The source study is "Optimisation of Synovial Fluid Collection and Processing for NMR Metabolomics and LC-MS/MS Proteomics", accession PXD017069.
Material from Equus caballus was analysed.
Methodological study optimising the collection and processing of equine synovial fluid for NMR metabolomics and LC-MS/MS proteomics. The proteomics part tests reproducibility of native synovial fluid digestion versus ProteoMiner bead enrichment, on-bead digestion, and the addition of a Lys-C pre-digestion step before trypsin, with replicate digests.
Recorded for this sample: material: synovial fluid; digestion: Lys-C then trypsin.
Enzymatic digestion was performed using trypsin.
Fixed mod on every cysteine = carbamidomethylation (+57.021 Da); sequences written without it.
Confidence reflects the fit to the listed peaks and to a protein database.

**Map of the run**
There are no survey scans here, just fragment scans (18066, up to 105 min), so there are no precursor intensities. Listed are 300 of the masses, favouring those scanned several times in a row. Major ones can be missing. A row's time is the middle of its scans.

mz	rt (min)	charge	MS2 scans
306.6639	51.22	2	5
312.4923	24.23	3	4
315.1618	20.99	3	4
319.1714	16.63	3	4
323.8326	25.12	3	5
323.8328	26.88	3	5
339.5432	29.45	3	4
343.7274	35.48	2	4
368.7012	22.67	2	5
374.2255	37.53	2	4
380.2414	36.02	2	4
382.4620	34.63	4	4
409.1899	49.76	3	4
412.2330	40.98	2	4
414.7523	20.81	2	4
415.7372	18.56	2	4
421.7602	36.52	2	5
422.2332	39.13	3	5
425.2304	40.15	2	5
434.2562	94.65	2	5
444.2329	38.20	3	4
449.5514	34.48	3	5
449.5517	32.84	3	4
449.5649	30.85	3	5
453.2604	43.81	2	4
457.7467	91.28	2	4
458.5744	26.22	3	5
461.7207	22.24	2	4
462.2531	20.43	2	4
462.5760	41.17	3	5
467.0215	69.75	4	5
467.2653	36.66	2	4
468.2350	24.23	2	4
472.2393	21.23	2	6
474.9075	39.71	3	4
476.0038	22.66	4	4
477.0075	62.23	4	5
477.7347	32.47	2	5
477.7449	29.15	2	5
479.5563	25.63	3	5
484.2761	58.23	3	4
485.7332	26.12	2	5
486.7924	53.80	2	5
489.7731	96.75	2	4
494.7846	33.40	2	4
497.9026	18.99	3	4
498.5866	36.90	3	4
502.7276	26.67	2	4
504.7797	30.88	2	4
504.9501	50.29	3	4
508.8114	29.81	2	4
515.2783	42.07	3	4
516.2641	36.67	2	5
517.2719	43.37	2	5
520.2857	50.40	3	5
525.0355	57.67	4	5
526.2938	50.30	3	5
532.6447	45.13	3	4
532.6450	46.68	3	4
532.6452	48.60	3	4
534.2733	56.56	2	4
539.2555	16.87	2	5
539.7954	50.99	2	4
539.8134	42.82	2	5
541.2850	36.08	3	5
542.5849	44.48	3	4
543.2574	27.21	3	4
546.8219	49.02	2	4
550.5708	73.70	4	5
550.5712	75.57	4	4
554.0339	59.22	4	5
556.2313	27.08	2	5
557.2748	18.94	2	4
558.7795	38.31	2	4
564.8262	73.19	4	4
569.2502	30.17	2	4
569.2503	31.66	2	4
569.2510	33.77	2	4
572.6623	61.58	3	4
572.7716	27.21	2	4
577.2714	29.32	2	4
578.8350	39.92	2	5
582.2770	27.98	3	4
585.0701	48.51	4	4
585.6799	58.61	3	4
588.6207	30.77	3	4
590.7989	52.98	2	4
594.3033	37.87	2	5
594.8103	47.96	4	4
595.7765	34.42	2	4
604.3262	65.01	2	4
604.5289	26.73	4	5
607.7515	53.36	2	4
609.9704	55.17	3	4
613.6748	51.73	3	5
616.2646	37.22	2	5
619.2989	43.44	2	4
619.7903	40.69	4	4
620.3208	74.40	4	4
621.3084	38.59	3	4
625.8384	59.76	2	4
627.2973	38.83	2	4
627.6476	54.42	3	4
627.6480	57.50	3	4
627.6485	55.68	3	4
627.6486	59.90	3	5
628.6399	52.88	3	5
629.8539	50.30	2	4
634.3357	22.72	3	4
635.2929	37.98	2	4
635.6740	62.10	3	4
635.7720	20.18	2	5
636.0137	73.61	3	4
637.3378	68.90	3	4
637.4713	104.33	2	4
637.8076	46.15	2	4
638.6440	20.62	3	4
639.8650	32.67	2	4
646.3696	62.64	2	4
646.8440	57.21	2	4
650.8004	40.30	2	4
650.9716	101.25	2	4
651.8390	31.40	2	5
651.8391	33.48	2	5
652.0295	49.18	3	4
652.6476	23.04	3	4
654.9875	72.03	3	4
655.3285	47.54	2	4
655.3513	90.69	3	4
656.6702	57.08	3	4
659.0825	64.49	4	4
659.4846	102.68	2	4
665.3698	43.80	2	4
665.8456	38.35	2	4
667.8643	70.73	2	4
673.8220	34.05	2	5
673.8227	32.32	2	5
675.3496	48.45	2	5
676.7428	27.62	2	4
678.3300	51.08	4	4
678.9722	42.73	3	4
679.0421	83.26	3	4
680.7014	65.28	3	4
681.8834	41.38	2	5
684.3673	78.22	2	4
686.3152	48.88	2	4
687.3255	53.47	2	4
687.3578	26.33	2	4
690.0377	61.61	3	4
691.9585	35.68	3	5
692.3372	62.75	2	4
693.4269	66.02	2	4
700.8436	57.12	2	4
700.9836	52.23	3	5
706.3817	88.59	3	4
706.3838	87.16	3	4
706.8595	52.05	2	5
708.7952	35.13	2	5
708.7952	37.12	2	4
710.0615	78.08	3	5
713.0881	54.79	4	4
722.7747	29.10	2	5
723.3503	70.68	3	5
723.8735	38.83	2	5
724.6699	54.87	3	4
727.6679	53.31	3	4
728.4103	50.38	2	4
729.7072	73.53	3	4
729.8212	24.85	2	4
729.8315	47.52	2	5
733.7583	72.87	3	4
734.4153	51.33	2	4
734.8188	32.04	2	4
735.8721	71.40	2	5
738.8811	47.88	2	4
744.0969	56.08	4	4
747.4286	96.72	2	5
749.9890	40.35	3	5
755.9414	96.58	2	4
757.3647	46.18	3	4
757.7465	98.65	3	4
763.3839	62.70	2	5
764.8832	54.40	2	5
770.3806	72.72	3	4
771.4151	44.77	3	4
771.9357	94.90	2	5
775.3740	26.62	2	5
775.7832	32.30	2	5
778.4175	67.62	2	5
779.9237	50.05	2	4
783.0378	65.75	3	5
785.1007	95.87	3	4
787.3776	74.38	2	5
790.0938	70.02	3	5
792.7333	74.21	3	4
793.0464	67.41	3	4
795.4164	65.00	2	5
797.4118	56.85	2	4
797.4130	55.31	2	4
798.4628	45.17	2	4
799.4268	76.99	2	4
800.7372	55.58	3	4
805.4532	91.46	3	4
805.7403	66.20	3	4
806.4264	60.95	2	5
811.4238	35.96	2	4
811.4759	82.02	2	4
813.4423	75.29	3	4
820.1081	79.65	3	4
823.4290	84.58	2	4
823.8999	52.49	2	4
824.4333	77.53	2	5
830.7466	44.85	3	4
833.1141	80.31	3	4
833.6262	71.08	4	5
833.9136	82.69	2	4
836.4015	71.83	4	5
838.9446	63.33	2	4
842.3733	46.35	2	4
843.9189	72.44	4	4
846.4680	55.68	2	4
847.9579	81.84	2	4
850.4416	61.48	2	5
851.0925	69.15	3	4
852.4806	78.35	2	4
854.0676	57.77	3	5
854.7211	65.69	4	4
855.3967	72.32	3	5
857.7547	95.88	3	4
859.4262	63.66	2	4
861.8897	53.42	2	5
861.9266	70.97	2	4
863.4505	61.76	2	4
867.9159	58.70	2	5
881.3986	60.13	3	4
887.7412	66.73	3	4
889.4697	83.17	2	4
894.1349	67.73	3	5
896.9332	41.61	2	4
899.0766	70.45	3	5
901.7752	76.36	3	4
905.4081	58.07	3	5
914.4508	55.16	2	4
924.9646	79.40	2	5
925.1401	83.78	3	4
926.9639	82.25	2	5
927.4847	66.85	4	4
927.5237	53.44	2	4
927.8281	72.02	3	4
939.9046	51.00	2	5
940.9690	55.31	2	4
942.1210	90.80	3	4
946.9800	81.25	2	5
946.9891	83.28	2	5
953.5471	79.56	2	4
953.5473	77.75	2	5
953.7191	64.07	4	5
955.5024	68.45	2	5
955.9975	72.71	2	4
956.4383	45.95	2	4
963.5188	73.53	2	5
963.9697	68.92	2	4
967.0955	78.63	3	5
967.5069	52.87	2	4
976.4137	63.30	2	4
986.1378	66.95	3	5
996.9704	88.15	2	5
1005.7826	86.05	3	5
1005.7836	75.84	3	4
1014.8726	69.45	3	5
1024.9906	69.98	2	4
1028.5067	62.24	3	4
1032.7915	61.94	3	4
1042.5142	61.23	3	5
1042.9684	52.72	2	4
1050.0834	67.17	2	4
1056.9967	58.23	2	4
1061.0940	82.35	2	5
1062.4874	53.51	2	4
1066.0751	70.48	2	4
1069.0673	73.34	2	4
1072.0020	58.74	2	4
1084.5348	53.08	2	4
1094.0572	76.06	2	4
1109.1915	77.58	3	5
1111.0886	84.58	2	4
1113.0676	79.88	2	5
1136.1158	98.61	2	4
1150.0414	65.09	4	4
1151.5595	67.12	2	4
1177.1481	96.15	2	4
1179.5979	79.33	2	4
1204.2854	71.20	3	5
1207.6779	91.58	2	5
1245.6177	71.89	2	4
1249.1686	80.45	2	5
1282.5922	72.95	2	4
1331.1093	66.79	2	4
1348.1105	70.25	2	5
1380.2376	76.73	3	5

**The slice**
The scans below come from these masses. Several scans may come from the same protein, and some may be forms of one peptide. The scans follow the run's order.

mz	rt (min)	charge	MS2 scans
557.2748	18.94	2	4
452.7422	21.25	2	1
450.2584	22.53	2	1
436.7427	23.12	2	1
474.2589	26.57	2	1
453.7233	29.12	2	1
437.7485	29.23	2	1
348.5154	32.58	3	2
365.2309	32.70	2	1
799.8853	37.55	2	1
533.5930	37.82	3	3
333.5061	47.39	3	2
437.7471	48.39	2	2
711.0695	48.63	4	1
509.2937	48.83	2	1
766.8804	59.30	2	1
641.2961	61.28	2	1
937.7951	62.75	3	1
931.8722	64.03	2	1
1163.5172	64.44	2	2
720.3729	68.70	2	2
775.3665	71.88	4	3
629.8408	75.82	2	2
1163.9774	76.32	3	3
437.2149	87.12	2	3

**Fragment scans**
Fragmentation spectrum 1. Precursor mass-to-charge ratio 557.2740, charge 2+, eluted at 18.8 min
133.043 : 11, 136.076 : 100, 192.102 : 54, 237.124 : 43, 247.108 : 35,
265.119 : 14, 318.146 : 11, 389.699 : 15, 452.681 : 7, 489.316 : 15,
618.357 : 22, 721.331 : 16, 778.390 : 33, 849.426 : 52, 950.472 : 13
Proposed peptides:
* YTACESVRK: 90%
Annotated peaks:
m/z 136.076: Y immonium
m/z 849.426: y7+
m/z 237.124: a2+
m/z 247.108: b2-H2O+
m/z 778.390: y6+
m/z 618.357: y5+
m/z 489.316: y4+
m/z 389.699: y6++
m/z 265.119: b2+
m/z 950.472: y8+
m/z 133.043: C(cam) immonium
m/z 318.146: b3-H2O+

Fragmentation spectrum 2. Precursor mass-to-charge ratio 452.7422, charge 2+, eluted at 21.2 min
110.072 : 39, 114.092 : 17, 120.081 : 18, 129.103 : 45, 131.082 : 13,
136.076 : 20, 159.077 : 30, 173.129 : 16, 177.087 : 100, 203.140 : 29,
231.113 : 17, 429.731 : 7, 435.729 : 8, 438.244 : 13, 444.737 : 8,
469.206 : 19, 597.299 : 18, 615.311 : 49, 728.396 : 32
Proposed peptides:
* KPGSSGTLSA: 60%
Annotated peaks:
m/z 177.087: y2+
m/z 615.311: b7+
m/z 728.396: b8+
m/z 159.077: y2-H2O+
m/z 597.299: b7-H2O+

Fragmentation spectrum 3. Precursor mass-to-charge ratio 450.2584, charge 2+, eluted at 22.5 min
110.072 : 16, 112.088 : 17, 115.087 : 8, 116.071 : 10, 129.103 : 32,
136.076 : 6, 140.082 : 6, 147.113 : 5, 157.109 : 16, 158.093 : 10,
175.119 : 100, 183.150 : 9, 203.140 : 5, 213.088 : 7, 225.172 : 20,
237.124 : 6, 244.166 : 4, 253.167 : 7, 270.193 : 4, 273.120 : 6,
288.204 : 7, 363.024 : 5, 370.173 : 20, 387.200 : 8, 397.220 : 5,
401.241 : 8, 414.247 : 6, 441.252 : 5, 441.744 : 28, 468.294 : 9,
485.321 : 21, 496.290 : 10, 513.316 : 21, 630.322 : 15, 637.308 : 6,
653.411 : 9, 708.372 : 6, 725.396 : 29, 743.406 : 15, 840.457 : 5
Proposed peptides:
* RLSGVPDR: 99%
Annotated peaks:
m/z 175.119: y1+
m/z 725.396: b7+
m/z 441.744: precursor-NH3++
m/z 513.316: b5+
m/z 485.321: a5+
m/z 370.173: y3-NH3+
m/z 112.088: R-NH3 immonium
m/z 157.109: y1-H2O+
m/z 743.406: y7+
m/z 630.322: y6+
m/z 496.290: b5-NH3+
m/z 158.093: y1-NH3+
m/z 387.200: y3+
m/z 213.088: internal-PD
m/z 253.167: b2-NH3+
m/z 414.247: b4+
m/z 273.120: y2-NH3+
m/z 708.372: b7-NH3+
m/z 397.220: b4-NH3+
m/z 441.252: precursor-H2O++
m/z 270.193: b2+

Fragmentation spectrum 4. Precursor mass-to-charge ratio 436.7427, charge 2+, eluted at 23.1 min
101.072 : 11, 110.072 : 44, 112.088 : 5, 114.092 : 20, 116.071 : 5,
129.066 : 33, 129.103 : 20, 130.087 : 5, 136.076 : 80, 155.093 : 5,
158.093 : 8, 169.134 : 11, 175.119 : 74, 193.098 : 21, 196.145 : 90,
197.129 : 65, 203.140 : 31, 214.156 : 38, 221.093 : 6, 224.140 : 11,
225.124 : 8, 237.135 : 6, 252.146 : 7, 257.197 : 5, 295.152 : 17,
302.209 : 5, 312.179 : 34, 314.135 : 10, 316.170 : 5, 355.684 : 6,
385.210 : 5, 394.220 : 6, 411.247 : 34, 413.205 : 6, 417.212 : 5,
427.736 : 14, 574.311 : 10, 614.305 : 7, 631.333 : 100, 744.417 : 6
Proposed peptides:
* QIGYVHR: 99%
Annotated peaks:
m/z 631.333: y5+
m/z 136.076: Y immonium
m/z 175.119: y1+
m/z 110.072: H immonium
m/z 214.156: a2+
m/z 312.179: y2+
m/z 411.247: y3+
m/z 193.098: internal-GY-CO
m/z 295.152: y2-NH3+
m/z 427.736: precursor-H2O++
m/z 101.072: a1+
m/z 224.140: b2-H2O+
m/z 574.311: y4+
m/z 158.093: y1-NH3+
m/z 225.124: b2-NH3+
m/z 614.305: y5-NH3+
m/z 237.135: internal-VH
m/z 744.417: y6+
m/z 221.093: internal-GY
m/z 394.220: y3-NH3+
m/z 316.170: y5++
m/z 112.088: R-NH3 immonium

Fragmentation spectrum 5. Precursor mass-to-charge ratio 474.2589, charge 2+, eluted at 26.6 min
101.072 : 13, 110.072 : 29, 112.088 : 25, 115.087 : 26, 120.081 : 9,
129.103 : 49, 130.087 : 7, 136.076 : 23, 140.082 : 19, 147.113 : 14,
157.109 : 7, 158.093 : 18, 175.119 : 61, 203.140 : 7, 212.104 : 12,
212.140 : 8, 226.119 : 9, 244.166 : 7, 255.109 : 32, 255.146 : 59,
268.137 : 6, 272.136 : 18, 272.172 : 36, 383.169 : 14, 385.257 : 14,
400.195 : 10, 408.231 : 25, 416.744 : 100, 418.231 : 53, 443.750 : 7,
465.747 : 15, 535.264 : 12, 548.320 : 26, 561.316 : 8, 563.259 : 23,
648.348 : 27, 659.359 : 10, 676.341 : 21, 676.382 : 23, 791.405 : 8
Proposed peptides:
* DRQYLPR: 99%
Annotated peaks:
m/z 416.744: y6++
m/z 175.119: y1+
m/z 255.146: y2-NH3+
m/z 272.172: y2+
m/z 255.109: b2-NH3+
m/z 648.348: a5+
m/z 548.320: y4+
m/z 408.231: y6-NH3++
m/z 112.088: R-NH3 immonium
m/z 136.076: Y immonium
m/z 676.382: y5+
m/z 563.259: b4+
m/z 676.341: b5+
m/z 272.136: b2+
m/z 158.093: y1-NH3+
m/z 465.747: precursor-NH3++
m/z 383.169: b3-NH3+
m/z 385.257: y3+
m/z 101.072: Q immonium
m/z 535.264: a4+
m/z 659.359: y5-NH3+
m/z 400.195: b3+
m/z 561.316: internal-RQYL
m/z 157.109: y1-H2O+

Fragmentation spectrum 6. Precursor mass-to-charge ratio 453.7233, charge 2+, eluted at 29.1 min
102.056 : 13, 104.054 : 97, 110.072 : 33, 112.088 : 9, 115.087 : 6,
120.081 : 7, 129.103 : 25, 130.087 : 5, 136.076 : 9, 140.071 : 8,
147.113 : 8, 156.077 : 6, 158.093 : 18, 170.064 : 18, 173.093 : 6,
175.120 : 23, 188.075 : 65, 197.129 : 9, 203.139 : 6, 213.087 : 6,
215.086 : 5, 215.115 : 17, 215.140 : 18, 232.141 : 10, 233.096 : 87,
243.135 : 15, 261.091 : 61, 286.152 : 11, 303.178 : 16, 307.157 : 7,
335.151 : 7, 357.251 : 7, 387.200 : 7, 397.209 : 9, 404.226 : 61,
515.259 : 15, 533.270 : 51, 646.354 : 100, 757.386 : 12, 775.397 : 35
Proposed peptides:
* MELETAGR: 99%
Annotated peaks:
m/z 646.354: y6+
m/z 104.054: M immonium
m/z 233.096: a2+
m/z 261.091: b2+
m/z 404.226: y4+
m/z 533.270: y5+
m/z 775.397: y7+
m/z 175.120: y1+
m/z 215.140: internal-EL-CO
m/z 158.093: y1-NH3+
m/z 215.115: y2-NH3+
m/z 303.178: y3+
m/z 243.135: internal-EL
m/z 515.259: y5-H2O+
m/z 102.056: E immonium
m/z 757.386: y7-H2O+
m/z 286.152: y3-NH3+
m/z 232.141: y2+
m/z 112.088: R-NH3 immonium
m/z 387.200: y4-NH3+
m/z 173.093: internal-TA

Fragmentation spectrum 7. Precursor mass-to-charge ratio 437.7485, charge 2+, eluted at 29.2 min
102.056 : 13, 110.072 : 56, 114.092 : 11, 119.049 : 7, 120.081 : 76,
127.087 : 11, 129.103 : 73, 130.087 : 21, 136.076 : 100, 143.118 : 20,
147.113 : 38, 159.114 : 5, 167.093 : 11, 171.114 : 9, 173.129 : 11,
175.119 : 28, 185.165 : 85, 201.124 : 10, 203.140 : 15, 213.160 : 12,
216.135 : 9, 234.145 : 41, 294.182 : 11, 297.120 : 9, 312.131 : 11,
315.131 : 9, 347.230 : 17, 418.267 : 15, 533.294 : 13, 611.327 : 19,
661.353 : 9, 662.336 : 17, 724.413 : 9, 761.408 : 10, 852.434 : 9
Proposed peptides:
* LVEN(+0.98)ALSK: 99%
Annotated peaks:
m/z 185.165: a2+
m/z 129.103: y1-H2O+
m/z 234.145: y2+
m/z 147.113: y1+
m/z 130.087: y1-NH3+
m/z 347.230: y3+
m/z 662.336: y6+
m/z 418.267: y4+
m/z 102.056: E immonium
m/z 533.294: y5+
m/z 213.160: b2+
m/z 201.124: y4-NH3++
m/z 761.408: y7+
m/z 216.135: y2-H2O+

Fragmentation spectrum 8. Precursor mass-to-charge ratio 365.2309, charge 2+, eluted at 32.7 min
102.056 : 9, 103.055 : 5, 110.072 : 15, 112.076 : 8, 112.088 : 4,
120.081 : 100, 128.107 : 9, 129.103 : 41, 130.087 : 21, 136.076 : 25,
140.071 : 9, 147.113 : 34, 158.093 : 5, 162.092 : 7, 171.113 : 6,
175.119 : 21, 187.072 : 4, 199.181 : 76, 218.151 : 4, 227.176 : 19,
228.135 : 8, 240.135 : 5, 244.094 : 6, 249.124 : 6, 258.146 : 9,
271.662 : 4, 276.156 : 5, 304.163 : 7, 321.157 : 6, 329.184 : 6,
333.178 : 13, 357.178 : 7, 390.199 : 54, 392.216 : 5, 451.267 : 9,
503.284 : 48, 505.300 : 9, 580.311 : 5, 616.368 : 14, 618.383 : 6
Proposed peptides:
* LLIGGEK: 99%
Annotated peaks:
m/z 199.181: a2+
m/z 390.199: y4+
m/z 503.284: y5+
m/z 129.103: y1-H2O+
m/z 147.113: y1+
m/z 130.087: y1-NH3+
m/z 227.176: b2+
m/z 616.368: y6+
m/z 333.178: y3+
m/z 102.056: E immonium
m/z 258.146: y2-H2O+
m/z 228.135: internal-IGG
m/z 357.178: internal-IGGE
m/z 244.094: internal-GGE
m/z 171.113: internal-IG
m/z 276.156: y2+
m/z 187.072: internal-GE

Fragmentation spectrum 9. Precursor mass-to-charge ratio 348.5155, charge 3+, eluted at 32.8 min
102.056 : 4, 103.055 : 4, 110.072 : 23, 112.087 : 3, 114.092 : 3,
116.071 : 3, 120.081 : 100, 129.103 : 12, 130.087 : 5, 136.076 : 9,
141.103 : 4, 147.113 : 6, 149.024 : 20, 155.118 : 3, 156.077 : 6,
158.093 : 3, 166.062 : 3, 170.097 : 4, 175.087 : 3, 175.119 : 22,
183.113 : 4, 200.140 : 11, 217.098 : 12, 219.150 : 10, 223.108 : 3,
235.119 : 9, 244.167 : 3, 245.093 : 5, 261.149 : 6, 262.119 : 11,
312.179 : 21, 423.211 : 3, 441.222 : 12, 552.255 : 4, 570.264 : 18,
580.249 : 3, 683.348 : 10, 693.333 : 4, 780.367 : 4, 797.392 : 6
Proposed peptides:
* VFNLEEHR: 99%
Annotated peaks:
m/z 120.081: F immonium
m/z 110.072: H immonium
m/z 175.119: y1+
m/z 312.179: y2+
m/z 570.264: y4+
m/z 441.222: y3+
m/z 262.119: internal-FN
m/z 219.150: a2+
m/z 683.348: y5+
m/z 797.392: y6+
m/z 552.255: y4-H2O+
m/z 102.056: E immonium
m/z 780.367: y6-NH3+
m/z 158.093: y1-NH3+
m/z 112.087: R-NH3 immonium
m/z 423.211: y3-H2O+

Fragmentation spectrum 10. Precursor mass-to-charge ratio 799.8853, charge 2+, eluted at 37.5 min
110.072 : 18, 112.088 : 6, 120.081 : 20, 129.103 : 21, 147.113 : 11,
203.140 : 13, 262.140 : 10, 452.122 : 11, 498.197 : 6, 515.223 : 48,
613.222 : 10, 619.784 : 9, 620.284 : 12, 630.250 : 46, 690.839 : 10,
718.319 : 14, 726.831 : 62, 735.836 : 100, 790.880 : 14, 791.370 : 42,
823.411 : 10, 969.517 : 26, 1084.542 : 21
Proposed peptides:
* RENDDFASFRVDK: 90%
Annotated peaks:
m/z 726.831: b12++
m/z 515.223: b4+
m/z 630.250: b5+
m/z 791.370: precursor-NH3++
m/z 969.517: y8+
m/z 1084.542: y9+
m/z 129.103: y1-H2O+
m/z 120.081: F immonium
m/z 718.319: b12-NH3++
m/z 790.880: precursor-H2O++
m/z 620.284: b10++ 13C
m/z 147.113: y1+
m/z 613.222: b5-NH3+
m/z 262.140: y2+
m/z 619.784: b10++
m/z 112.088: R-NH3 immonium
m/z 498.197: b4-NH3+

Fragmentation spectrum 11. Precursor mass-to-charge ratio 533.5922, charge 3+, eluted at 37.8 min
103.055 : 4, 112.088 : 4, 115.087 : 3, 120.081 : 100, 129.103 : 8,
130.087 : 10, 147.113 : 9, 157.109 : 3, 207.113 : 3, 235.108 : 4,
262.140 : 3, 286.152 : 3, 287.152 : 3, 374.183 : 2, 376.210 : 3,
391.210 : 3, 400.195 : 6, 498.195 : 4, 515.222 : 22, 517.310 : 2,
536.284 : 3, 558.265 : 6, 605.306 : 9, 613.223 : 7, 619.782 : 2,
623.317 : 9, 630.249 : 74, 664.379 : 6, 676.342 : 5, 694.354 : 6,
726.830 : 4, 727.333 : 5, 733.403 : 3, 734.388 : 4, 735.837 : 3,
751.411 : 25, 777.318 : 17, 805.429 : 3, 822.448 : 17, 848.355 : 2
Same neutral mass as scan 10, in a different charge state and at about the same time. Shared peaks include scan 10's b4+, b5+, b10++, b12++, y1+ and y2+.
Proposed peptides:
* RENDDFASFRVDK: 99%
Annotated peaks:
m/z 120.081: F immonium
m/z 630.249: b5+
m/z 751.411: y6+
m/z 515.222: b4+
m/z 777.318: b6+
m/z 822.448: y7+
m/z 130.087: y1-NH3+
m/z 147.113: y1+
m/z 129.103: y1-H2O+
m/z 613.223: b5-NH3+
m/z 400.195: b3+
m/z 664.379: y5+
m/z 727.333: b12++ 13C
m/z 498.195: b4-NH3+
m/z 235.108: internal-SF
m/z 726.830: b12++
m/z 734.388: y6-NH3+
m/z 112.088: R-NH3 immonium
m/z 376.210: y6++
m/z 207.113: internal-SF-CO
m/z 286.152: b2+
m/z 391.210: internal-SFR
m/z 733.403: y6-H2O+
m/z 262.140: y2+
m/z 805.429: y7-NH3+
m/z 848.355: b7+
m/z 619.782: b10++
m/z 517.310: y4+

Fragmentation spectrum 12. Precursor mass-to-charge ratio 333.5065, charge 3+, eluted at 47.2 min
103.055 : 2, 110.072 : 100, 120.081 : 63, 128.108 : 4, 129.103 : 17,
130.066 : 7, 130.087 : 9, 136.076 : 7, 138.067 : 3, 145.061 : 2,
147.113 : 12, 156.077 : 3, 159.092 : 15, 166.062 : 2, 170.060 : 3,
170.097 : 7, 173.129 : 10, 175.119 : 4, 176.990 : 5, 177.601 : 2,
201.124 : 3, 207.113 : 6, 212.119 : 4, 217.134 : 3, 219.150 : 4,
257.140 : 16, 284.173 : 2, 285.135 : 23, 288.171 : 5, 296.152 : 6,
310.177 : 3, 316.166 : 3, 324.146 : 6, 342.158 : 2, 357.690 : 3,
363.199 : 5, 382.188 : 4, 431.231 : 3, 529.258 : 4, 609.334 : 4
Proposed peptides:
* HFPFHWK: 98%
Annotated peaks:
m/z 110.072: H immonium
m/z 120.081: F immonium
m/z 285.135: b2+
m/z 129.103: y1-H2O+
m/z 257.140: a2+
m/z 159.092: W immonium
m/z 147.113: y1+
m/z 130.087: y1-NH3+
m/z 324.146: internal-HW
m/z 296.152: internal-HW-CO
m/z 382.188: b3+
m/z 529.258: b4+
m/z 357.690: y5++
m/z 316.166: y2-NH3+

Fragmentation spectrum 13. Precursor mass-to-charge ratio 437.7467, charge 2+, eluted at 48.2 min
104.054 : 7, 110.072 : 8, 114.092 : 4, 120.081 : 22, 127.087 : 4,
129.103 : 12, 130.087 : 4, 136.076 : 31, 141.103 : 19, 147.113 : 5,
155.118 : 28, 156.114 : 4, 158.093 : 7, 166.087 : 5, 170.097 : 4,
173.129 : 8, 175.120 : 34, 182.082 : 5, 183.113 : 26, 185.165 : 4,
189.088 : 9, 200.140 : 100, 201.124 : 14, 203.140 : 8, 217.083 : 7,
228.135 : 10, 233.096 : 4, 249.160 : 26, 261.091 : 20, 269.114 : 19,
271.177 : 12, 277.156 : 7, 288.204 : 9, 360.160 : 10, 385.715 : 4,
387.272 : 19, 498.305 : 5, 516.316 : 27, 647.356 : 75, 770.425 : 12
Proposed peptides:
* NIMEVLR: 99%
Annotated peaks:
m/z 200.140: a2+
m/z 647.356: y5+
m/z 175.120: y1+
m/z 516.316: y4+
m/z 261.091: internal-ME
m/z 387.272: y3+
m/z 271.177: y2-NH3+
m/z 228.135: b2+
m/z 360.160: internal-MEV
m/z 288.204: y2+
m/z 104.054: M immonium
m/z 158.093: y1-NH3+
m/z 498.305: y4-H2O+
m/z 233.096: internal-ME-CO

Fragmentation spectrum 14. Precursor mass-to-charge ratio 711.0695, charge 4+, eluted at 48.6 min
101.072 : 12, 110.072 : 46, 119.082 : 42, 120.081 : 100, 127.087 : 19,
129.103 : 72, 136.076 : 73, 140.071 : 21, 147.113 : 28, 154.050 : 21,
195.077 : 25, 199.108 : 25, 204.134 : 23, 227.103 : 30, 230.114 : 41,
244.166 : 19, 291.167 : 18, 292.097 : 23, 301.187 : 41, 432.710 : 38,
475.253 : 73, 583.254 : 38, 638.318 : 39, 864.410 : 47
Proposed peptides:
* TQSM(+15.99)GLGSDGFTDSHHFGVPEYPSSGK: 85%
Annotated peaks:
m/z 120.081: F immonium
m/z 475.253: y5+
m/z 136.076: Y immonium
m/z 129.103: y1-H2O+
m/z 864.410: y8+
m/z 110.072: H immonium
m/z 230.114: b2+
m/z 638.318: y6+
m/z 432.710: y8++
m/z 227.103: internal-PE
m/z 147.113: y1+
m/z 199.108: internal-PE-CO
m/z 204.134: y2+
m/z 292.097: internal-SM(+15.99)G
m/z 291.167: y3+
m/z 101.072: Q immonium

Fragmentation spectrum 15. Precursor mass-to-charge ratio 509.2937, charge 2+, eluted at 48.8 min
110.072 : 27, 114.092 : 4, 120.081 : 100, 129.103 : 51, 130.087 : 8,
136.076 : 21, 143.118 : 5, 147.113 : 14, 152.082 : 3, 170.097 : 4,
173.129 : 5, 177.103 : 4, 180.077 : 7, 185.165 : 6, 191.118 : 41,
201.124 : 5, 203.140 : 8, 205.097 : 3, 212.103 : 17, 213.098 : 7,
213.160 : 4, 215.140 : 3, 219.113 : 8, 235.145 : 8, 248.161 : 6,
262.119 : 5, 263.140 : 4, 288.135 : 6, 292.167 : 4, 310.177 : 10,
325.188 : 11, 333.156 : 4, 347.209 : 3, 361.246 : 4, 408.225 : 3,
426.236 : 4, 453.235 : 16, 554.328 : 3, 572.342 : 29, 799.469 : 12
Proposed peptides:
* AFGGIPNLTK: 99%
Annotated peaks:
m/z 120.081: F immonium
m/z 129.103: y1-H2O+
m/z 191.118: a2+
m/z 572.342: y5+
m/z 212.103: internal-PN
m/z 147.113: y1+
m/z 799.469: y8+
m/z 325.188: internal-IPN
m/z 219.113: b2+
m/z 130.087: y1-NH3+
m/z 248.161: y2+
m/z 262.119: internal-FGG
m/z 361.246: y3+
m/z 426.236: internal-PNLT
m/z 333.156: b4+
m/z 177.103: internal-FG-CO
m/z 215.140: internal-LT
m/z 554.328: y5-H2O+
m/z 205.097: internal-FG

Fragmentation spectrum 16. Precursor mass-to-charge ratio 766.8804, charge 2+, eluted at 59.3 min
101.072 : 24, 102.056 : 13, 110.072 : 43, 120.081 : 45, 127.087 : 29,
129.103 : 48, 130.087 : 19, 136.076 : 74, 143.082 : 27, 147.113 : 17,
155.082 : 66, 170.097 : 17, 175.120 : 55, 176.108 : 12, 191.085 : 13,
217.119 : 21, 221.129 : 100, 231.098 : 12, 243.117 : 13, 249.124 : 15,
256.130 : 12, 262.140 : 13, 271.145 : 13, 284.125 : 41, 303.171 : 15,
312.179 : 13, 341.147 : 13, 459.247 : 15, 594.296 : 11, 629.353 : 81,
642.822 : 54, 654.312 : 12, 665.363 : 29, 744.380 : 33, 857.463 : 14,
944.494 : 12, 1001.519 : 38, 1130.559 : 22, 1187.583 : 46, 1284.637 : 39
Proposed peptides:
* TFPGEGSLDGLFHR: 99%
Annotated peaks:
m/z 221.129: a2+
m/z 629.353: y5+
m/z 155.082: internal-PG
m/z 175.120: y1+
m/z 642.822: y12++
m/z 1187.583: y11+
m/z 120.081: F immonium
m/z 110.072: H immonium
m/z 284.125: internal-PGE
m/z 1284.637: y12+
m/z 1001.519: y9+
m/z 744.380: y6+
m/z 127.087: internal-PG-CO
m/z 1130.559: y10+
m/z 459.247: y3+
m/z 249.124: b2+
m/z 857.463: y7+
m/z 341.147: internal-PGEG
m/z 102.056: E immonium
m/z 312.179: y2+
m/z 944.494: y8+
m/z 594.296: y11++

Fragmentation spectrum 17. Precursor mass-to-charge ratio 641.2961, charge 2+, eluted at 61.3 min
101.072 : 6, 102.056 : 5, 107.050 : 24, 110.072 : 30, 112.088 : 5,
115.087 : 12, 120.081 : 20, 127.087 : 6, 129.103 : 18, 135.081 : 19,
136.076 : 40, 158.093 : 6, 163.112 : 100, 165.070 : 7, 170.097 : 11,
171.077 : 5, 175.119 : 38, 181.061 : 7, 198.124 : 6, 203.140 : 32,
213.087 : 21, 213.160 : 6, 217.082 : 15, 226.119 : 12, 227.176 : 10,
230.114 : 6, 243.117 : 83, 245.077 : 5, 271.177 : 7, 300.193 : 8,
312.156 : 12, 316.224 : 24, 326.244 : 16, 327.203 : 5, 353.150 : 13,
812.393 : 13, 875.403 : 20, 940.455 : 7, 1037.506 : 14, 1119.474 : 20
Proposed peptides: none found

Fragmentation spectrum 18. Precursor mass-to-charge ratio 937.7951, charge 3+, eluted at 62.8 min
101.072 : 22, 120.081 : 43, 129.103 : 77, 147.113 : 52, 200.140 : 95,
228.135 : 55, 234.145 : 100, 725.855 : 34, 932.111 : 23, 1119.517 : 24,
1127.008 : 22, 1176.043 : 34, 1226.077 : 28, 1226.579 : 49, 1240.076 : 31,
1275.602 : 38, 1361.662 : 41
Proposed peptides:
* NIMEVLRGDFADAGNRDNTFNQVSK: 90%
Annotated peaks:
m/z 234.145: y2+
m/z 200.140: a2+
m/z 129.103: y1-H2O+
m/z 228.135: b2+
m/z 147.113: y1+
m/z 120.081: F immonium
m/z 1361.662: b12+
m/z 1176.043: b21++
m/z 725.855: y13++
m/z 1240.076: b22++
m/z 932.111: precursor-NH3+++
m/z 101.072: Q immonium

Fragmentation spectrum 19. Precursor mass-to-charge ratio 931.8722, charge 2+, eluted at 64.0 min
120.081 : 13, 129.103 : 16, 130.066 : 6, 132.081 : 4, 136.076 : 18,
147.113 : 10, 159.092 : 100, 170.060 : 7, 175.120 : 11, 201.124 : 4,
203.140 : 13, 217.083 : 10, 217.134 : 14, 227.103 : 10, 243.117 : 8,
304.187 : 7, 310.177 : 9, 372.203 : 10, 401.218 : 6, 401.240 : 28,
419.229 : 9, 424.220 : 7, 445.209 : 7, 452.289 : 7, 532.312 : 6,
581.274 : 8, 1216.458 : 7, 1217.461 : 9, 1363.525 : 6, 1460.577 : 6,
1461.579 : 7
Proposed peptides:
* TDWPFCSDEDWNYK: 99%
Annotated peaks:
m/z 159.092: W immonium
m/z 136.076: Y immonium
m/z 129.103: y1-H2O+
m/z 120.081: F immonium
m/z 147.113: y1+
m/z 217.083: b2+
m/z 310.177: y2+
m/z 1217.461: y9+ 13C
m/z 1461.579: y11+ 13C
m/z 1216.458: y9+
m/z 424.220: y3+
m/z 1460.577: y11+
m/z 1363.525: y10+

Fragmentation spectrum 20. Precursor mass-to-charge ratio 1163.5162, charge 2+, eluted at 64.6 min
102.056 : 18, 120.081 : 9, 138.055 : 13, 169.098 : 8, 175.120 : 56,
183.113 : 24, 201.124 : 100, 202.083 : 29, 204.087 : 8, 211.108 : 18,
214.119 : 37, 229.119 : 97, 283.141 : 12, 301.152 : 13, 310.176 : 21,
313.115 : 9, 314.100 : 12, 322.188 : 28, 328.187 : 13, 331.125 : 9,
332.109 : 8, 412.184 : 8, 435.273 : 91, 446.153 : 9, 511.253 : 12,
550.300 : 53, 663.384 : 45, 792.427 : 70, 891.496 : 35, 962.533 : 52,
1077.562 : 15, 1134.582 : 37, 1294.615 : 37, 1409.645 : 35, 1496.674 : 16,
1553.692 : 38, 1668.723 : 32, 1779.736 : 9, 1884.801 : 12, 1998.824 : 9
Proposed peptides:
* EVVNSEDGSDCGDAVELDLFR: 99%
Annotated peaks:
m/z 201.124: a2+
m/z 229.119: b2+
m/z 435.273: y3+
m/z 792.427: y6+
m/z 175.120: y1+
m/z 550.300: y4+
m/z 962.533: y8+
m/z 663.384: y5+
m/z 1553.692: y14+
m/z 1294.615: y11+
m/z 1134.582: y10+
m/z 214.119: internal-VN
m/z 1409.645: y12+
m/z 891.496: y7+
m/z 1668.723: y15+
m/z 202.083: internal-NS
m/z 322.188: y2+
m/z 310.176: b3-H2O+
m/z 211.108: b2-H2O+
m/z 102.056: a1+
m/z 1496.674: y13+
m/z 1077.562: y9+
m/z 328.187: b3+
m/z 301.152: internal-VNS
m/z 314.100: internal-SED-H2O
m/z 283.141: internal-VNS-H2O
m/z 511.253: b5-H2O+
m/z 1884.801: y17+
m/z 446.153: internal-NSED
m/z 331.125: internal-NSE
m/z 120.081: F immonium
m/z 1998.824: y18+
m/z 313.115: internal-NSE-H2O
m/z 332.109: internal-SED

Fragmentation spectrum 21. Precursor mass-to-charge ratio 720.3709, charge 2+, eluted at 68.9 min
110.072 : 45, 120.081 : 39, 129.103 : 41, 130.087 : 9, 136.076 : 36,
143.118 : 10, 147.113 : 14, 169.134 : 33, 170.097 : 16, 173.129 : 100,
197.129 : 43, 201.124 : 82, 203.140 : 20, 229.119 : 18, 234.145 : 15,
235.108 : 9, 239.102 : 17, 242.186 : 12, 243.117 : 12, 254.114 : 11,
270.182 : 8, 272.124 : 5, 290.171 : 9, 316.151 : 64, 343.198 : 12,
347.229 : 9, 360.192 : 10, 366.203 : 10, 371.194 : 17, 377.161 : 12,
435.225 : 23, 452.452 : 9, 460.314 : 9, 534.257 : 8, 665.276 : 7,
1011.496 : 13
Proposed peptides:
* SLDISSFDDLISK: 99%
Annotated peaks:
m/z 173.129: a2+
m/z 201.124: b2+
m/z 316.151: b3+
m/z 129.103: y1-H2O+
m/z 120.081: F immonium
m/z 435.225: internal-ISSF
m/z 229.119: internal-LD
m/z 234.145: y2+
m/z 147.113: y1+
m/z 1011.496: y9+
m/z 460.314: y4+
m/z 347.229: y3+
m/z 130.087: y1-NH3+
m/z 235.108: internal-SF

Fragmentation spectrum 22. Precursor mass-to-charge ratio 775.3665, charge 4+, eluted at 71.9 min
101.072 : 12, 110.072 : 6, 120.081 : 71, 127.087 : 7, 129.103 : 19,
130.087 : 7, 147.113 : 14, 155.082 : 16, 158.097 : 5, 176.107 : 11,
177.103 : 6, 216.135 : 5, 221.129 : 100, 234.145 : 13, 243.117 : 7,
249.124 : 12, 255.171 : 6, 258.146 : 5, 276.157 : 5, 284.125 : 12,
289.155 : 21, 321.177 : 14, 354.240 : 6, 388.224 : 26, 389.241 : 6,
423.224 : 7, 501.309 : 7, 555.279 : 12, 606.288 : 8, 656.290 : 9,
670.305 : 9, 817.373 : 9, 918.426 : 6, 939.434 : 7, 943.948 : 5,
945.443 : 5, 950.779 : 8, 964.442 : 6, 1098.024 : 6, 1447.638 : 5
Proposed peptides:
* TFPGEGSLDGLFHRHPDEAAFFDSFSSK: 90%
Annotated peaks:
m/z 221.129: a2+
m/z 120.081: F immonium
m/z 129.103: y1-H2O+
m/z 155.082: internal-PG
m/z 321.177: y3+
m/z 147.113: y1+
m/z 234.145: y2+
m/z 555.279: y5+
m/z 249.124: b2+
m/z 284.125: internal-PGE
m/z 817.373: y7+
m/z 670.305: y6+
m/z 950.779: y26+++
m/z 127.087: internal-PG-CO
m/z 939.434: y16++
m/z 130.087: y1-NH3+
m/z 110.072: H immonium
m/z 918.426: y25+++
m/z 1098.024: y19++
m/z 964.442: y8+
m/z 1447.638: y13+
m/z 258.146: internal-GSL
m/z 216.135: y2-H2O+

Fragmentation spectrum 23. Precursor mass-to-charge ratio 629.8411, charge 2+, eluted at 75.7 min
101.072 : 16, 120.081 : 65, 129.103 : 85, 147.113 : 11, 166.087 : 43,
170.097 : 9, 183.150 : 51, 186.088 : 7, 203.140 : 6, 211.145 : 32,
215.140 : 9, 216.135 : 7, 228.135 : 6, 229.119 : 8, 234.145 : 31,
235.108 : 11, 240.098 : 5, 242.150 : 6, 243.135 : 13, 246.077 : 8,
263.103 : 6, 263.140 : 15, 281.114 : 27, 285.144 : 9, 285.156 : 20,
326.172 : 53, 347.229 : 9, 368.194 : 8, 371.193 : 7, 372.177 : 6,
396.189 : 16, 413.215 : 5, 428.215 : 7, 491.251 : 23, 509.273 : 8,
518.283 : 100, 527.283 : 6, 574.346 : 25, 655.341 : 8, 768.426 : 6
Proposed peptides:
* LEQGVQLPLDF: 99%
Annotated peaks:
m/z 120.081: F immonium
m/z 326.172: internal-PLD
m/z 166.087: y1+
m/z 281.114: y2+
m/z 491.251: y4+
m/z 285.156: internal-QGV
m/z 101.072: Q immonium
m/z 243.135: b2+
m/z 215.140: a2+
m/z 509.273: b5-H2O+
m/z 655.341: b6+
m/z 371.193: b3+
m/z 428.215: b4+
m/z 527.283: b5+
m/z 768.426: b7+
m/z 263.103: y2-H2O+
m/z 413.215: internal-QGVQ

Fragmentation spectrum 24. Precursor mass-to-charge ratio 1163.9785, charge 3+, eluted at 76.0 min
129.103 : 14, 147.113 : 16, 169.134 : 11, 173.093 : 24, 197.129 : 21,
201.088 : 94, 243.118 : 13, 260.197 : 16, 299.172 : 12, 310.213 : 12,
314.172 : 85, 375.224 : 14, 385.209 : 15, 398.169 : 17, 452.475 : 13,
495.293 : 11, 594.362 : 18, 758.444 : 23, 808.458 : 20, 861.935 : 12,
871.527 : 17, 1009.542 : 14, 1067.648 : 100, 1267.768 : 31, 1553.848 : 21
Proposed peptides:
* AELAPDGQGATLRIPITCTASVSLPVIGQVVDLK: 90%
Annotated peaks:
m/z 1067.648: y10+
m/z 201.088: b2+
m/z 314.172: b3+
m/z 1267.768: y12+
m/z 173.093: a2+
m/z 758.444: y7+
m/z 197.129: internal-PV
m/z 594.362: internal-PVIGQV
m/z 398.169: internal-PDGQ
m/z 871.527: y8+
m/z 147.113: y1+
m/z 260.197: y2+
m/z 385.209: b4+
m/z 375.224: y3+
m/z 129.103: y1-H2O+
m/z 310.213: internal-LPV
m/z 299.172: internal-IGQ
m/z 495.293: internal-PVIGQ
m/z 169.134: internal-PV-CO

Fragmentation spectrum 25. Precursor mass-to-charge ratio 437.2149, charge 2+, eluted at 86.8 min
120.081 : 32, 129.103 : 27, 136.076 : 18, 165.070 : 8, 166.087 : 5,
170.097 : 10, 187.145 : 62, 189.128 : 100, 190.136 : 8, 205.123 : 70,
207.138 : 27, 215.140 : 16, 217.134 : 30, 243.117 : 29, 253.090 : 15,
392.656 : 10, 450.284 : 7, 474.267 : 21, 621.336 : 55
Proposed peptides: no confident match

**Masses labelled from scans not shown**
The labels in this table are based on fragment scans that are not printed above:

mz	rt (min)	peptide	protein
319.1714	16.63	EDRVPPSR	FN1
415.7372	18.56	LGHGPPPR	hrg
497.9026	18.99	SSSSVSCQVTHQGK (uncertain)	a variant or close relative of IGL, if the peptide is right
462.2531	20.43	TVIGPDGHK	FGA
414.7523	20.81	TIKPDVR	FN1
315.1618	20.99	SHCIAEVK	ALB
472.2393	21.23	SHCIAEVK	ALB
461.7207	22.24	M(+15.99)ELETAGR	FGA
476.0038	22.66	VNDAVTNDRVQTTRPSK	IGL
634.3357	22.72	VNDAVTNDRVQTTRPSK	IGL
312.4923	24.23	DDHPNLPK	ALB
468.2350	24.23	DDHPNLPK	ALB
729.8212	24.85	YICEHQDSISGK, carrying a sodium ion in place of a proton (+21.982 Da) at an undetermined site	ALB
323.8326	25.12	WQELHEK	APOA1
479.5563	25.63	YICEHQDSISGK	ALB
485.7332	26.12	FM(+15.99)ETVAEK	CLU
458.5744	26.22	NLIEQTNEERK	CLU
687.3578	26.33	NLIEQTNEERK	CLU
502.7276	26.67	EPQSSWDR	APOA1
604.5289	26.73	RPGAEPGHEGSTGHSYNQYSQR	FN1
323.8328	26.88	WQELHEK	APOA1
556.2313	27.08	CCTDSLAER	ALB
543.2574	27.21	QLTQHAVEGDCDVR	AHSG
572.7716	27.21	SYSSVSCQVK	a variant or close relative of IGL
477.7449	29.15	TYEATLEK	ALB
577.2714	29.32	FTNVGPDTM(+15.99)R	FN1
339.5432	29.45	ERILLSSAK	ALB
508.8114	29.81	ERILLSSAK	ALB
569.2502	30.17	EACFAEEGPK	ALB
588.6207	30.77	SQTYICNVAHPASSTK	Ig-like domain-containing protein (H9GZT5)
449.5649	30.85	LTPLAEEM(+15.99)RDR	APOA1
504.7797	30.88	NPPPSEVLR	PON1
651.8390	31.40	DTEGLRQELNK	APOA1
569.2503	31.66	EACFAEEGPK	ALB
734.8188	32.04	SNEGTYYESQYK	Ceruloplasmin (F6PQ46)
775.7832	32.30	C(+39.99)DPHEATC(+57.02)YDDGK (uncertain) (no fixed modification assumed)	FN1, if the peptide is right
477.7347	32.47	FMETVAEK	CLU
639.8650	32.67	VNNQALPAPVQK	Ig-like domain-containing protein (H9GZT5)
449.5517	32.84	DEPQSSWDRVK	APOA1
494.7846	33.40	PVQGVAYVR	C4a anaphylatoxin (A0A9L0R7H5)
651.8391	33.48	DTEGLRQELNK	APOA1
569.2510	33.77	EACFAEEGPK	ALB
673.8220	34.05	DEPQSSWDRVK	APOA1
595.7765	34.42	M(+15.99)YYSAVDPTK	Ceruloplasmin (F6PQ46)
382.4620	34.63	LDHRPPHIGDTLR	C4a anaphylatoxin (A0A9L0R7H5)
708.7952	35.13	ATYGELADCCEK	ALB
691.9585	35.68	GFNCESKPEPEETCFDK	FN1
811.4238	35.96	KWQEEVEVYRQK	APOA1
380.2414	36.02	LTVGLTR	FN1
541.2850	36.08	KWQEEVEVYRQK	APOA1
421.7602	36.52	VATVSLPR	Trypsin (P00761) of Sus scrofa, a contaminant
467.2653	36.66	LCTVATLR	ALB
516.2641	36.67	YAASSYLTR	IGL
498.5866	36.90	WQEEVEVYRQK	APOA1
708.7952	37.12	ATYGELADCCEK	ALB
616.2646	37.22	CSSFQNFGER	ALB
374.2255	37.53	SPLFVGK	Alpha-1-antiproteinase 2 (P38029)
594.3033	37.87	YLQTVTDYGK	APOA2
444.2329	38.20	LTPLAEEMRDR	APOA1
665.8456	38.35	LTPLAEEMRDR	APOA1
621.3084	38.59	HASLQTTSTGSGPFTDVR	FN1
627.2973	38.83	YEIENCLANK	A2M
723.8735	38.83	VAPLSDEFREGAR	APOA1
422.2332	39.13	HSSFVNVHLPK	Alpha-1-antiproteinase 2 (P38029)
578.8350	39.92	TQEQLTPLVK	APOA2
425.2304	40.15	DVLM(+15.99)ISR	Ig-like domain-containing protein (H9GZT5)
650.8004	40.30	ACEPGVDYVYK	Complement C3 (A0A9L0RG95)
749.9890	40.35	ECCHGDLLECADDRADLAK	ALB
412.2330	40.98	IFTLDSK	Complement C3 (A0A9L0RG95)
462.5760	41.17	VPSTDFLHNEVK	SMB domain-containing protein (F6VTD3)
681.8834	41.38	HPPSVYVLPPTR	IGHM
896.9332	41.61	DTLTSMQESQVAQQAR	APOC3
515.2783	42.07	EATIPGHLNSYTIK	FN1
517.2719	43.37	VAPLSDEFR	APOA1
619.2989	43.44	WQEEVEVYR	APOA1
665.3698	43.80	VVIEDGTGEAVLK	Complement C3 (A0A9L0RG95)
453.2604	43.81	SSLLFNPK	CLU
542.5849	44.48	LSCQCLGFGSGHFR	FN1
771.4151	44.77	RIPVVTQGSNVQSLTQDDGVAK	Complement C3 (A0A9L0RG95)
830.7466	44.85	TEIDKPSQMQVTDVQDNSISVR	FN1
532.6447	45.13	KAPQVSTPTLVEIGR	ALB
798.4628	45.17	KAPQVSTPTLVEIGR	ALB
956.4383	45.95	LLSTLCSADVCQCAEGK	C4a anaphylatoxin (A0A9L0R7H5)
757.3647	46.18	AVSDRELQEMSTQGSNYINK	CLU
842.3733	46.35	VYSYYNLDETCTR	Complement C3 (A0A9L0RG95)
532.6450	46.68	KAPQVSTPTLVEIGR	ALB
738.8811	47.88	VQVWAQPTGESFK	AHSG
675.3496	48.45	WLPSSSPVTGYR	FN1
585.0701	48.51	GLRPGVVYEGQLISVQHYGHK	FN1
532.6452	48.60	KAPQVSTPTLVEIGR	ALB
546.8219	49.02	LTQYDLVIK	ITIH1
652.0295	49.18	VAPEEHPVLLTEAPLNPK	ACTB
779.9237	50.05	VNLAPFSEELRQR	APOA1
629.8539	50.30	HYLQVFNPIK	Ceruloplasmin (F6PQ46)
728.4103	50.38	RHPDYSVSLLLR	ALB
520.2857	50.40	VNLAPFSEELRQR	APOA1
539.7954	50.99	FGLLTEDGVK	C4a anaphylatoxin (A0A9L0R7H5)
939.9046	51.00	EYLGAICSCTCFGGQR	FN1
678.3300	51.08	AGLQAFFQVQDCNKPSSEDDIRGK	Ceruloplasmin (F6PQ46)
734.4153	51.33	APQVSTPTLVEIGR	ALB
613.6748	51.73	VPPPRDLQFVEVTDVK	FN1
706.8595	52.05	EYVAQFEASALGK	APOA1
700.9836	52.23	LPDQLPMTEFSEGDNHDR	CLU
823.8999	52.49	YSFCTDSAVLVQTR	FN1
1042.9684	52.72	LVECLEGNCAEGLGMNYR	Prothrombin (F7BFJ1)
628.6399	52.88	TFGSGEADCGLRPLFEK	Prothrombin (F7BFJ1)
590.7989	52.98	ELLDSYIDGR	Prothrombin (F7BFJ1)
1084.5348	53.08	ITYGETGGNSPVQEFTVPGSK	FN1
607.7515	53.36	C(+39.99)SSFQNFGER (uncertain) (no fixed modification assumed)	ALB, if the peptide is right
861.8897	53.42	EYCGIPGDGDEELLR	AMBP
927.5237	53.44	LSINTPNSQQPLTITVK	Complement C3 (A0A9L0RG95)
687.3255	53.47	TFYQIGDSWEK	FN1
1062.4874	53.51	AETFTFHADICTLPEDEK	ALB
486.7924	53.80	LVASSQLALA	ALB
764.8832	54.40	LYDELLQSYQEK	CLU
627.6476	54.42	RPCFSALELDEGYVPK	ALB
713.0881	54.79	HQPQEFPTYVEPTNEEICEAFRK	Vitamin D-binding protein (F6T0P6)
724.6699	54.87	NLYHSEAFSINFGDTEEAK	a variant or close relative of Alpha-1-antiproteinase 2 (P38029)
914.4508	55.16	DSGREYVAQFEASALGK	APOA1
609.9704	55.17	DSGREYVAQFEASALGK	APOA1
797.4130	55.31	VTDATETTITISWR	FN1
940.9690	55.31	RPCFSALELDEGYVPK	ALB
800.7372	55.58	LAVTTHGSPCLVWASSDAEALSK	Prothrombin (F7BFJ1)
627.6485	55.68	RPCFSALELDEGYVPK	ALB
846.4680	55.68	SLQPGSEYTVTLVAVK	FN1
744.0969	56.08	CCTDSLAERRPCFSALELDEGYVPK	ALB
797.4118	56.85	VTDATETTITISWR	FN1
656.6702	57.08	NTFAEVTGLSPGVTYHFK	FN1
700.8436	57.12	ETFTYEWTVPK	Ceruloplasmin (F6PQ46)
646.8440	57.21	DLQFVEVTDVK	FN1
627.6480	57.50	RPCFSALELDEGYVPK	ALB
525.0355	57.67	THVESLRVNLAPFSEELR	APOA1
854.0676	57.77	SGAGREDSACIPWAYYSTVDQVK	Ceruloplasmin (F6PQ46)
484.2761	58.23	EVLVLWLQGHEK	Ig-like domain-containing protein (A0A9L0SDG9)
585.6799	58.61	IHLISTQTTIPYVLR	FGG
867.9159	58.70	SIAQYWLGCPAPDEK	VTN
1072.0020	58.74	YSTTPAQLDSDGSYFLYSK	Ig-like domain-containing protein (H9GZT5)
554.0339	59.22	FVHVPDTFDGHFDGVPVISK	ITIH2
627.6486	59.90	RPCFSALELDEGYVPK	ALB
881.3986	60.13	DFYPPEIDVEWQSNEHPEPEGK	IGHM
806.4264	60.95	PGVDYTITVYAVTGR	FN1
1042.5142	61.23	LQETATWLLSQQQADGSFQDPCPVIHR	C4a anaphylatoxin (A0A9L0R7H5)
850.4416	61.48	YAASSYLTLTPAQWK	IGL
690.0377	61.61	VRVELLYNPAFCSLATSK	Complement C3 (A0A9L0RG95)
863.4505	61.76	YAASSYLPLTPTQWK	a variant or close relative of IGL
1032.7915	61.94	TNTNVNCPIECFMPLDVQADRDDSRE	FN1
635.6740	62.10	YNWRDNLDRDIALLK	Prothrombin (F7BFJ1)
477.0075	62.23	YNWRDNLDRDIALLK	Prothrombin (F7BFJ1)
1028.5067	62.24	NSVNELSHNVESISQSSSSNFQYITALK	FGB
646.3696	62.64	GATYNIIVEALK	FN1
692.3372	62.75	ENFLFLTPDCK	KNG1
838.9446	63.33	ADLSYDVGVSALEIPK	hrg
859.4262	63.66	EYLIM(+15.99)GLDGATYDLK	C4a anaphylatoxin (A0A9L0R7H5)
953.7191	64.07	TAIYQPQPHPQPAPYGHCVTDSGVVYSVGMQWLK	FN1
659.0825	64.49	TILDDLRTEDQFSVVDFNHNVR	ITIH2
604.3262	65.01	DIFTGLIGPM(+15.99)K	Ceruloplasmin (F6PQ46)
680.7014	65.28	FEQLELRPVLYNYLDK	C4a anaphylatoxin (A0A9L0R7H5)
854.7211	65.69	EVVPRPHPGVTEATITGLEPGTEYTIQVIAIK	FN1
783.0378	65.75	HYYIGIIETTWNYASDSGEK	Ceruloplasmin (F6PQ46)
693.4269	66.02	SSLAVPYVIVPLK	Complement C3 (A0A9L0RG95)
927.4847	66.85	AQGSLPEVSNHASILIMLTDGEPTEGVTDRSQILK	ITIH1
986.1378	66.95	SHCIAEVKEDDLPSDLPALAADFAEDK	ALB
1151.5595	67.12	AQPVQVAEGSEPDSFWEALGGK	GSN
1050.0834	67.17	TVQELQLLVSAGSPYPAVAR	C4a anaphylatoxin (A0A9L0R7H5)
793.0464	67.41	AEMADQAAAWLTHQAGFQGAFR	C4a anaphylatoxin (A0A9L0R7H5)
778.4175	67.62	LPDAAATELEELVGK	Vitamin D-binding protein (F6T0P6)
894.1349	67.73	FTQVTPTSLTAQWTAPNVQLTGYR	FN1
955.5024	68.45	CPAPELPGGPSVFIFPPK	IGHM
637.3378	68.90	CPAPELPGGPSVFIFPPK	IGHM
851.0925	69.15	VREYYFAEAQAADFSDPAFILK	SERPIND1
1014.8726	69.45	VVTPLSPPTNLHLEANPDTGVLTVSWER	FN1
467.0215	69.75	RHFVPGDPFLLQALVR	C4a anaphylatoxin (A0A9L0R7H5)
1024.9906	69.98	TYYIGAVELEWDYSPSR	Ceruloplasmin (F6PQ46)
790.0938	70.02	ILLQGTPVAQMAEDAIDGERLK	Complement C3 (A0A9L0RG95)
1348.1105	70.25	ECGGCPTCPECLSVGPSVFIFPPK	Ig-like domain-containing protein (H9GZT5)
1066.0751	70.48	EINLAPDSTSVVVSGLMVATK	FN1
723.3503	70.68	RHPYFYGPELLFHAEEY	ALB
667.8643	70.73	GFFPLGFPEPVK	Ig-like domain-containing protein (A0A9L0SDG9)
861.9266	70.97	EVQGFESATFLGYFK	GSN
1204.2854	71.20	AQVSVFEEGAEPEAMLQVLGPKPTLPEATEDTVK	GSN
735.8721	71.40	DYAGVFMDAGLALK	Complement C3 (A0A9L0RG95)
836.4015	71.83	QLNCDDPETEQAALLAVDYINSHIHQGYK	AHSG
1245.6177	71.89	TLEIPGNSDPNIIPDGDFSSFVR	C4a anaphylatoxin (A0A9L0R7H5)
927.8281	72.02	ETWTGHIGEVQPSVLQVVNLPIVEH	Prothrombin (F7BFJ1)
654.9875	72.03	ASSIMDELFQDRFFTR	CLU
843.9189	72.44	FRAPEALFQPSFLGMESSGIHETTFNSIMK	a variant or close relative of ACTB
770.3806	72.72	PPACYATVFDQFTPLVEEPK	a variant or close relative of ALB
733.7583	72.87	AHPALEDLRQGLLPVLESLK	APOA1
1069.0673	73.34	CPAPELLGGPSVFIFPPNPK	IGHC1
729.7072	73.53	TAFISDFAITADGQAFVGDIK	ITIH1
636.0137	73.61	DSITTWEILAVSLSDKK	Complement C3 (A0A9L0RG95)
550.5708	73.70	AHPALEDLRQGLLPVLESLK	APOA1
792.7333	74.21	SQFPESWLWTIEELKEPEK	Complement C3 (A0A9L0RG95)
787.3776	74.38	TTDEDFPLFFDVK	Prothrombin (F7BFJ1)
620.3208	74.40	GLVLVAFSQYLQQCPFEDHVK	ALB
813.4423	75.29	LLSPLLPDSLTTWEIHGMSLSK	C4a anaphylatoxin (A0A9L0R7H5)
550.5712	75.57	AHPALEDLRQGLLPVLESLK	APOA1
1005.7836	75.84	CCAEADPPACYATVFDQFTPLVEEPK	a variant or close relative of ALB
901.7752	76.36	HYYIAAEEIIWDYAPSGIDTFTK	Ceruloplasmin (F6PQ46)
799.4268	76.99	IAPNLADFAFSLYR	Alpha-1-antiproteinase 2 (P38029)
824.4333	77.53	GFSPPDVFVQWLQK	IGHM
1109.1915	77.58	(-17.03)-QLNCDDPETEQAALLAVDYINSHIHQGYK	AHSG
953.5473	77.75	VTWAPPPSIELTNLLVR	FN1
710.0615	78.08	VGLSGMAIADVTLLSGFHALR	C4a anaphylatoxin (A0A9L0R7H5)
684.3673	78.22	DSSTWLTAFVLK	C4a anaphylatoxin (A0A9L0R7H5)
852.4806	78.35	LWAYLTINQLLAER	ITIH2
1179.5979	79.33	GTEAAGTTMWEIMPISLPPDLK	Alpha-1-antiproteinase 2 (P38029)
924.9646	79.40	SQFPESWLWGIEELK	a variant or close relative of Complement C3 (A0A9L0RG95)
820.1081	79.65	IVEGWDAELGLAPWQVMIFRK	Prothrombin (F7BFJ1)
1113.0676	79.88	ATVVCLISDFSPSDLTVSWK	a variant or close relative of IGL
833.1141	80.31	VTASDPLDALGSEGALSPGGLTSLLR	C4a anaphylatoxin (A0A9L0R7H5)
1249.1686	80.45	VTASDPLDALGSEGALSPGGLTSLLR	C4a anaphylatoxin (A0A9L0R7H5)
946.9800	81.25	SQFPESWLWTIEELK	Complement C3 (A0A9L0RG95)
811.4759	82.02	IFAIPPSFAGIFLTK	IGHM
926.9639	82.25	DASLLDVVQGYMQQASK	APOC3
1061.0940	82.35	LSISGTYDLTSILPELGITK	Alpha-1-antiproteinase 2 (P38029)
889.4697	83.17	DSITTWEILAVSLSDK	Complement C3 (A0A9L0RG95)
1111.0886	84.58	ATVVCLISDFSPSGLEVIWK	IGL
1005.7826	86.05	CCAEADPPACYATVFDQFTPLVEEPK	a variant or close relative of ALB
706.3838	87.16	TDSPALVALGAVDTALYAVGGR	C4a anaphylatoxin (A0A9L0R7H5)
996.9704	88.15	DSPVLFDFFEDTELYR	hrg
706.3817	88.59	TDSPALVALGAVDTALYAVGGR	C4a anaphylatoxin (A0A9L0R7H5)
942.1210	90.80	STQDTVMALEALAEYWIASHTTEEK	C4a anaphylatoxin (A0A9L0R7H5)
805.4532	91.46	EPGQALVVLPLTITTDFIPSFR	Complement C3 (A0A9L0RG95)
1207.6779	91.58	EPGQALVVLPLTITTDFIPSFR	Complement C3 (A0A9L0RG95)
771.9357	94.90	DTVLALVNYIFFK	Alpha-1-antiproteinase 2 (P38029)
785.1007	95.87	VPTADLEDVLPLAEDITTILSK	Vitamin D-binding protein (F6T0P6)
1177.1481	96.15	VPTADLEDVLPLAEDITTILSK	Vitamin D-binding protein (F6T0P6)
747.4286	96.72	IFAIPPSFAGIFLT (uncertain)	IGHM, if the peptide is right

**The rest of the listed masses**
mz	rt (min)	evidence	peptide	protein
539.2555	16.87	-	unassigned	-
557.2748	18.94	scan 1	YTACESVRK	-
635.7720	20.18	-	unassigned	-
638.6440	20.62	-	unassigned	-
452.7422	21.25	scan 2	KPGSSGTLSA (uncertain)	FGA, if the peptide is right
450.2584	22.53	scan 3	RLSGVPDR	Immunoglobulin V-set domain-containing protein (A0A5F5PZ33)
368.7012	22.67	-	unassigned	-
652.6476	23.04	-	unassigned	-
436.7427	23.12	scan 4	QIGYVHR	hrg
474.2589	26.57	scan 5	DRQYLPR	FGA
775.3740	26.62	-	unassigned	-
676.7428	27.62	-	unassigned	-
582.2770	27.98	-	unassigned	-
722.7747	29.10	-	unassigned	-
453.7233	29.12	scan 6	MELETAGR	FGA
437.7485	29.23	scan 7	LVEN(+0.98)ALSK	BPIFA2
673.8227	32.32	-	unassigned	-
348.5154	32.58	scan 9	VFNLEEHR	hrg
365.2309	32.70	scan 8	LLIGGEK	FGA
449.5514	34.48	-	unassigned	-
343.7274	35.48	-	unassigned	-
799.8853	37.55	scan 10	RENDDFASFRVDK	hrg
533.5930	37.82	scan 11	RENDDFASFRVDK	hrg
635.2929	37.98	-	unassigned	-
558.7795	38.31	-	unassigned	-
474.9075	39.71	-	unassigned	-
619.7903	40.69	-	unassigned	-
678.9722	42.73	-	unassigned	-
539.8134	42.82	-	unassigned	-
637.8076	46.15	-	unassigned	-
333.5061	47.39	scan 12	HFPFHWK	hrg
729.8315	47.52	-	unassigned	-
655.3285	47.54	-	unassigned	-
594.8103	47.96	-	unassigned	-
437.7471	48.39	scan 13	NIMEVLR	FGA
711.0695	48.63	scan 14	TQSM(+15.99)GLGSDGFTDSHHFGVPEYPSSGK	FGA
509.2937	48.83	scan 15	AFGGIPNLTK	CPN2
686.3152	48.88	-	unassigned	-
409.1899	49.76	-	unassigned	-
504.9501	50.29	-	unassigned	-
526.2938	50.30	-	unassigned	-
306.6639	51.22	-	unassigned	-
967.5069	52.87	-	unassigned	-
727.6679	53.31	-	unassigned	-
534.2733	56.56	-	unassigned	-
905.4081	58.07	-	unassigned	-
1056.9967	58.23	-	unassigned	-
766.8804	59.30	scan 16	TFPGEGSLDGLFHR	FGA
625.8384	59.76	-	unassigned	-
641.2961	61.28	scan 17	unassigned	-
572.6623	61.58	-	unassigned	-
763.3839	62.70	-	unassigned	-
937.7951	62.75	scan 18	NIMEVLRGDFADAGNRDNTFNQVSK	FGA
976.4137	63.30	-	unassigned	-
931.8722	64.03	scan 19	TDWPFCSDEDWNYK	FGA
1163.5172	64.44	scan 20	EVVNSEDGSDCGDAVELDLFR	FGA
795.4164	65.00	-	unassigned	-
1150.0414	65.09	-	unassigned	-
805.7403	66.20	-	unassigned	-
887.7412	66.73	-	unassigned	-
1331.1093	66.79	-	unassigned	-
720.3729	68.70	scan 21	SLDISSFDDLISK	BPIFA2
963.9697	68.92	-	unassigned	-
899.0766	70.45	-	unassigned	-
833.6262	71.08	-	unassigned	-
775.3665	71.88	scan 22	TFPGEGSLDGLFHRHPDEAAFFDSFSSK	FGA
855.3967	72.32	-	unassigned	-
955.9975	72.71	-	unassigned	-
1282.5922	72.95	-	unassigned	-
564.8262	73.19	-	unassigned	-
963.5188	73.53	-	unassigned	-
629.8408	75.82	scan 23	LEQGVQLPLDF	BPIFA2
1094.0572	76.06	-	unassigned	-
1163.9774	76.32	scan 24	AELAPDGQGATLRIPITCTASVSLPVIGQVVDLK	BPIFA2
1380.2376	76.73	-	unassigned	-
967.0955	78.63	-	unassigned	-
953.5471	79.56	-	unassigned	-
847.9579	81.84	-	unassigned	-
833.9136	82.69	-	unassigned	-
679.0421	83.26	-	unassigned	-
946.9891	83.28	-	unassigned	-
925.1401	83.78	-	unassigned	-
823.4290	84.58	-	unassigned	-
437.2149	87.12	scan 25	unassigned	-
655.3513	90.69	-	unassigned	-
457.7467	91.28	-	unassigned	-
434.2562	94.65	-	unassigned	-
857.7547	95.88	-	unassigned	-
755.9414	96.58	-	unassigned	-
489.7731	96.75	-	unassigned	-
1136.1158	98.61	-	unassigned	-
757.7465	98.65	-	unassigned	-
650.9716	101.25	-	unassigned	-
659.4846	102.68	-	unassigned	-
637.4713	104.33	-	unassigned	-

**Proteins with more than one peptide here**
- Scans 4, 9, 10, 11 and 12: 4 peptides of Histidine-rich glycoprotein (hrg, A0A915VF08). These scans cover residues 170-182, 246-253 and 431-444 of its 509 residues.
- Scans 5, 6, 8, 13, 14, 16, 18, 19, 20 and 22: 10 peptides of Fibrinogen alpha chain (FGA, A0A3Q2HTG2). These scans cover residues 47-60, 105-129, 214-220, 256-263, 548-554 and 587-662 of its 733 residues. Scan 2 may belong here too.
- Scans 7, 21, 23 and 24: 4 peptides of BPI fold containing family A member 2 (BPIFA2, F7DU87). These scans cover residues 84-91, 114-147 and 226-249 of its 249 residues.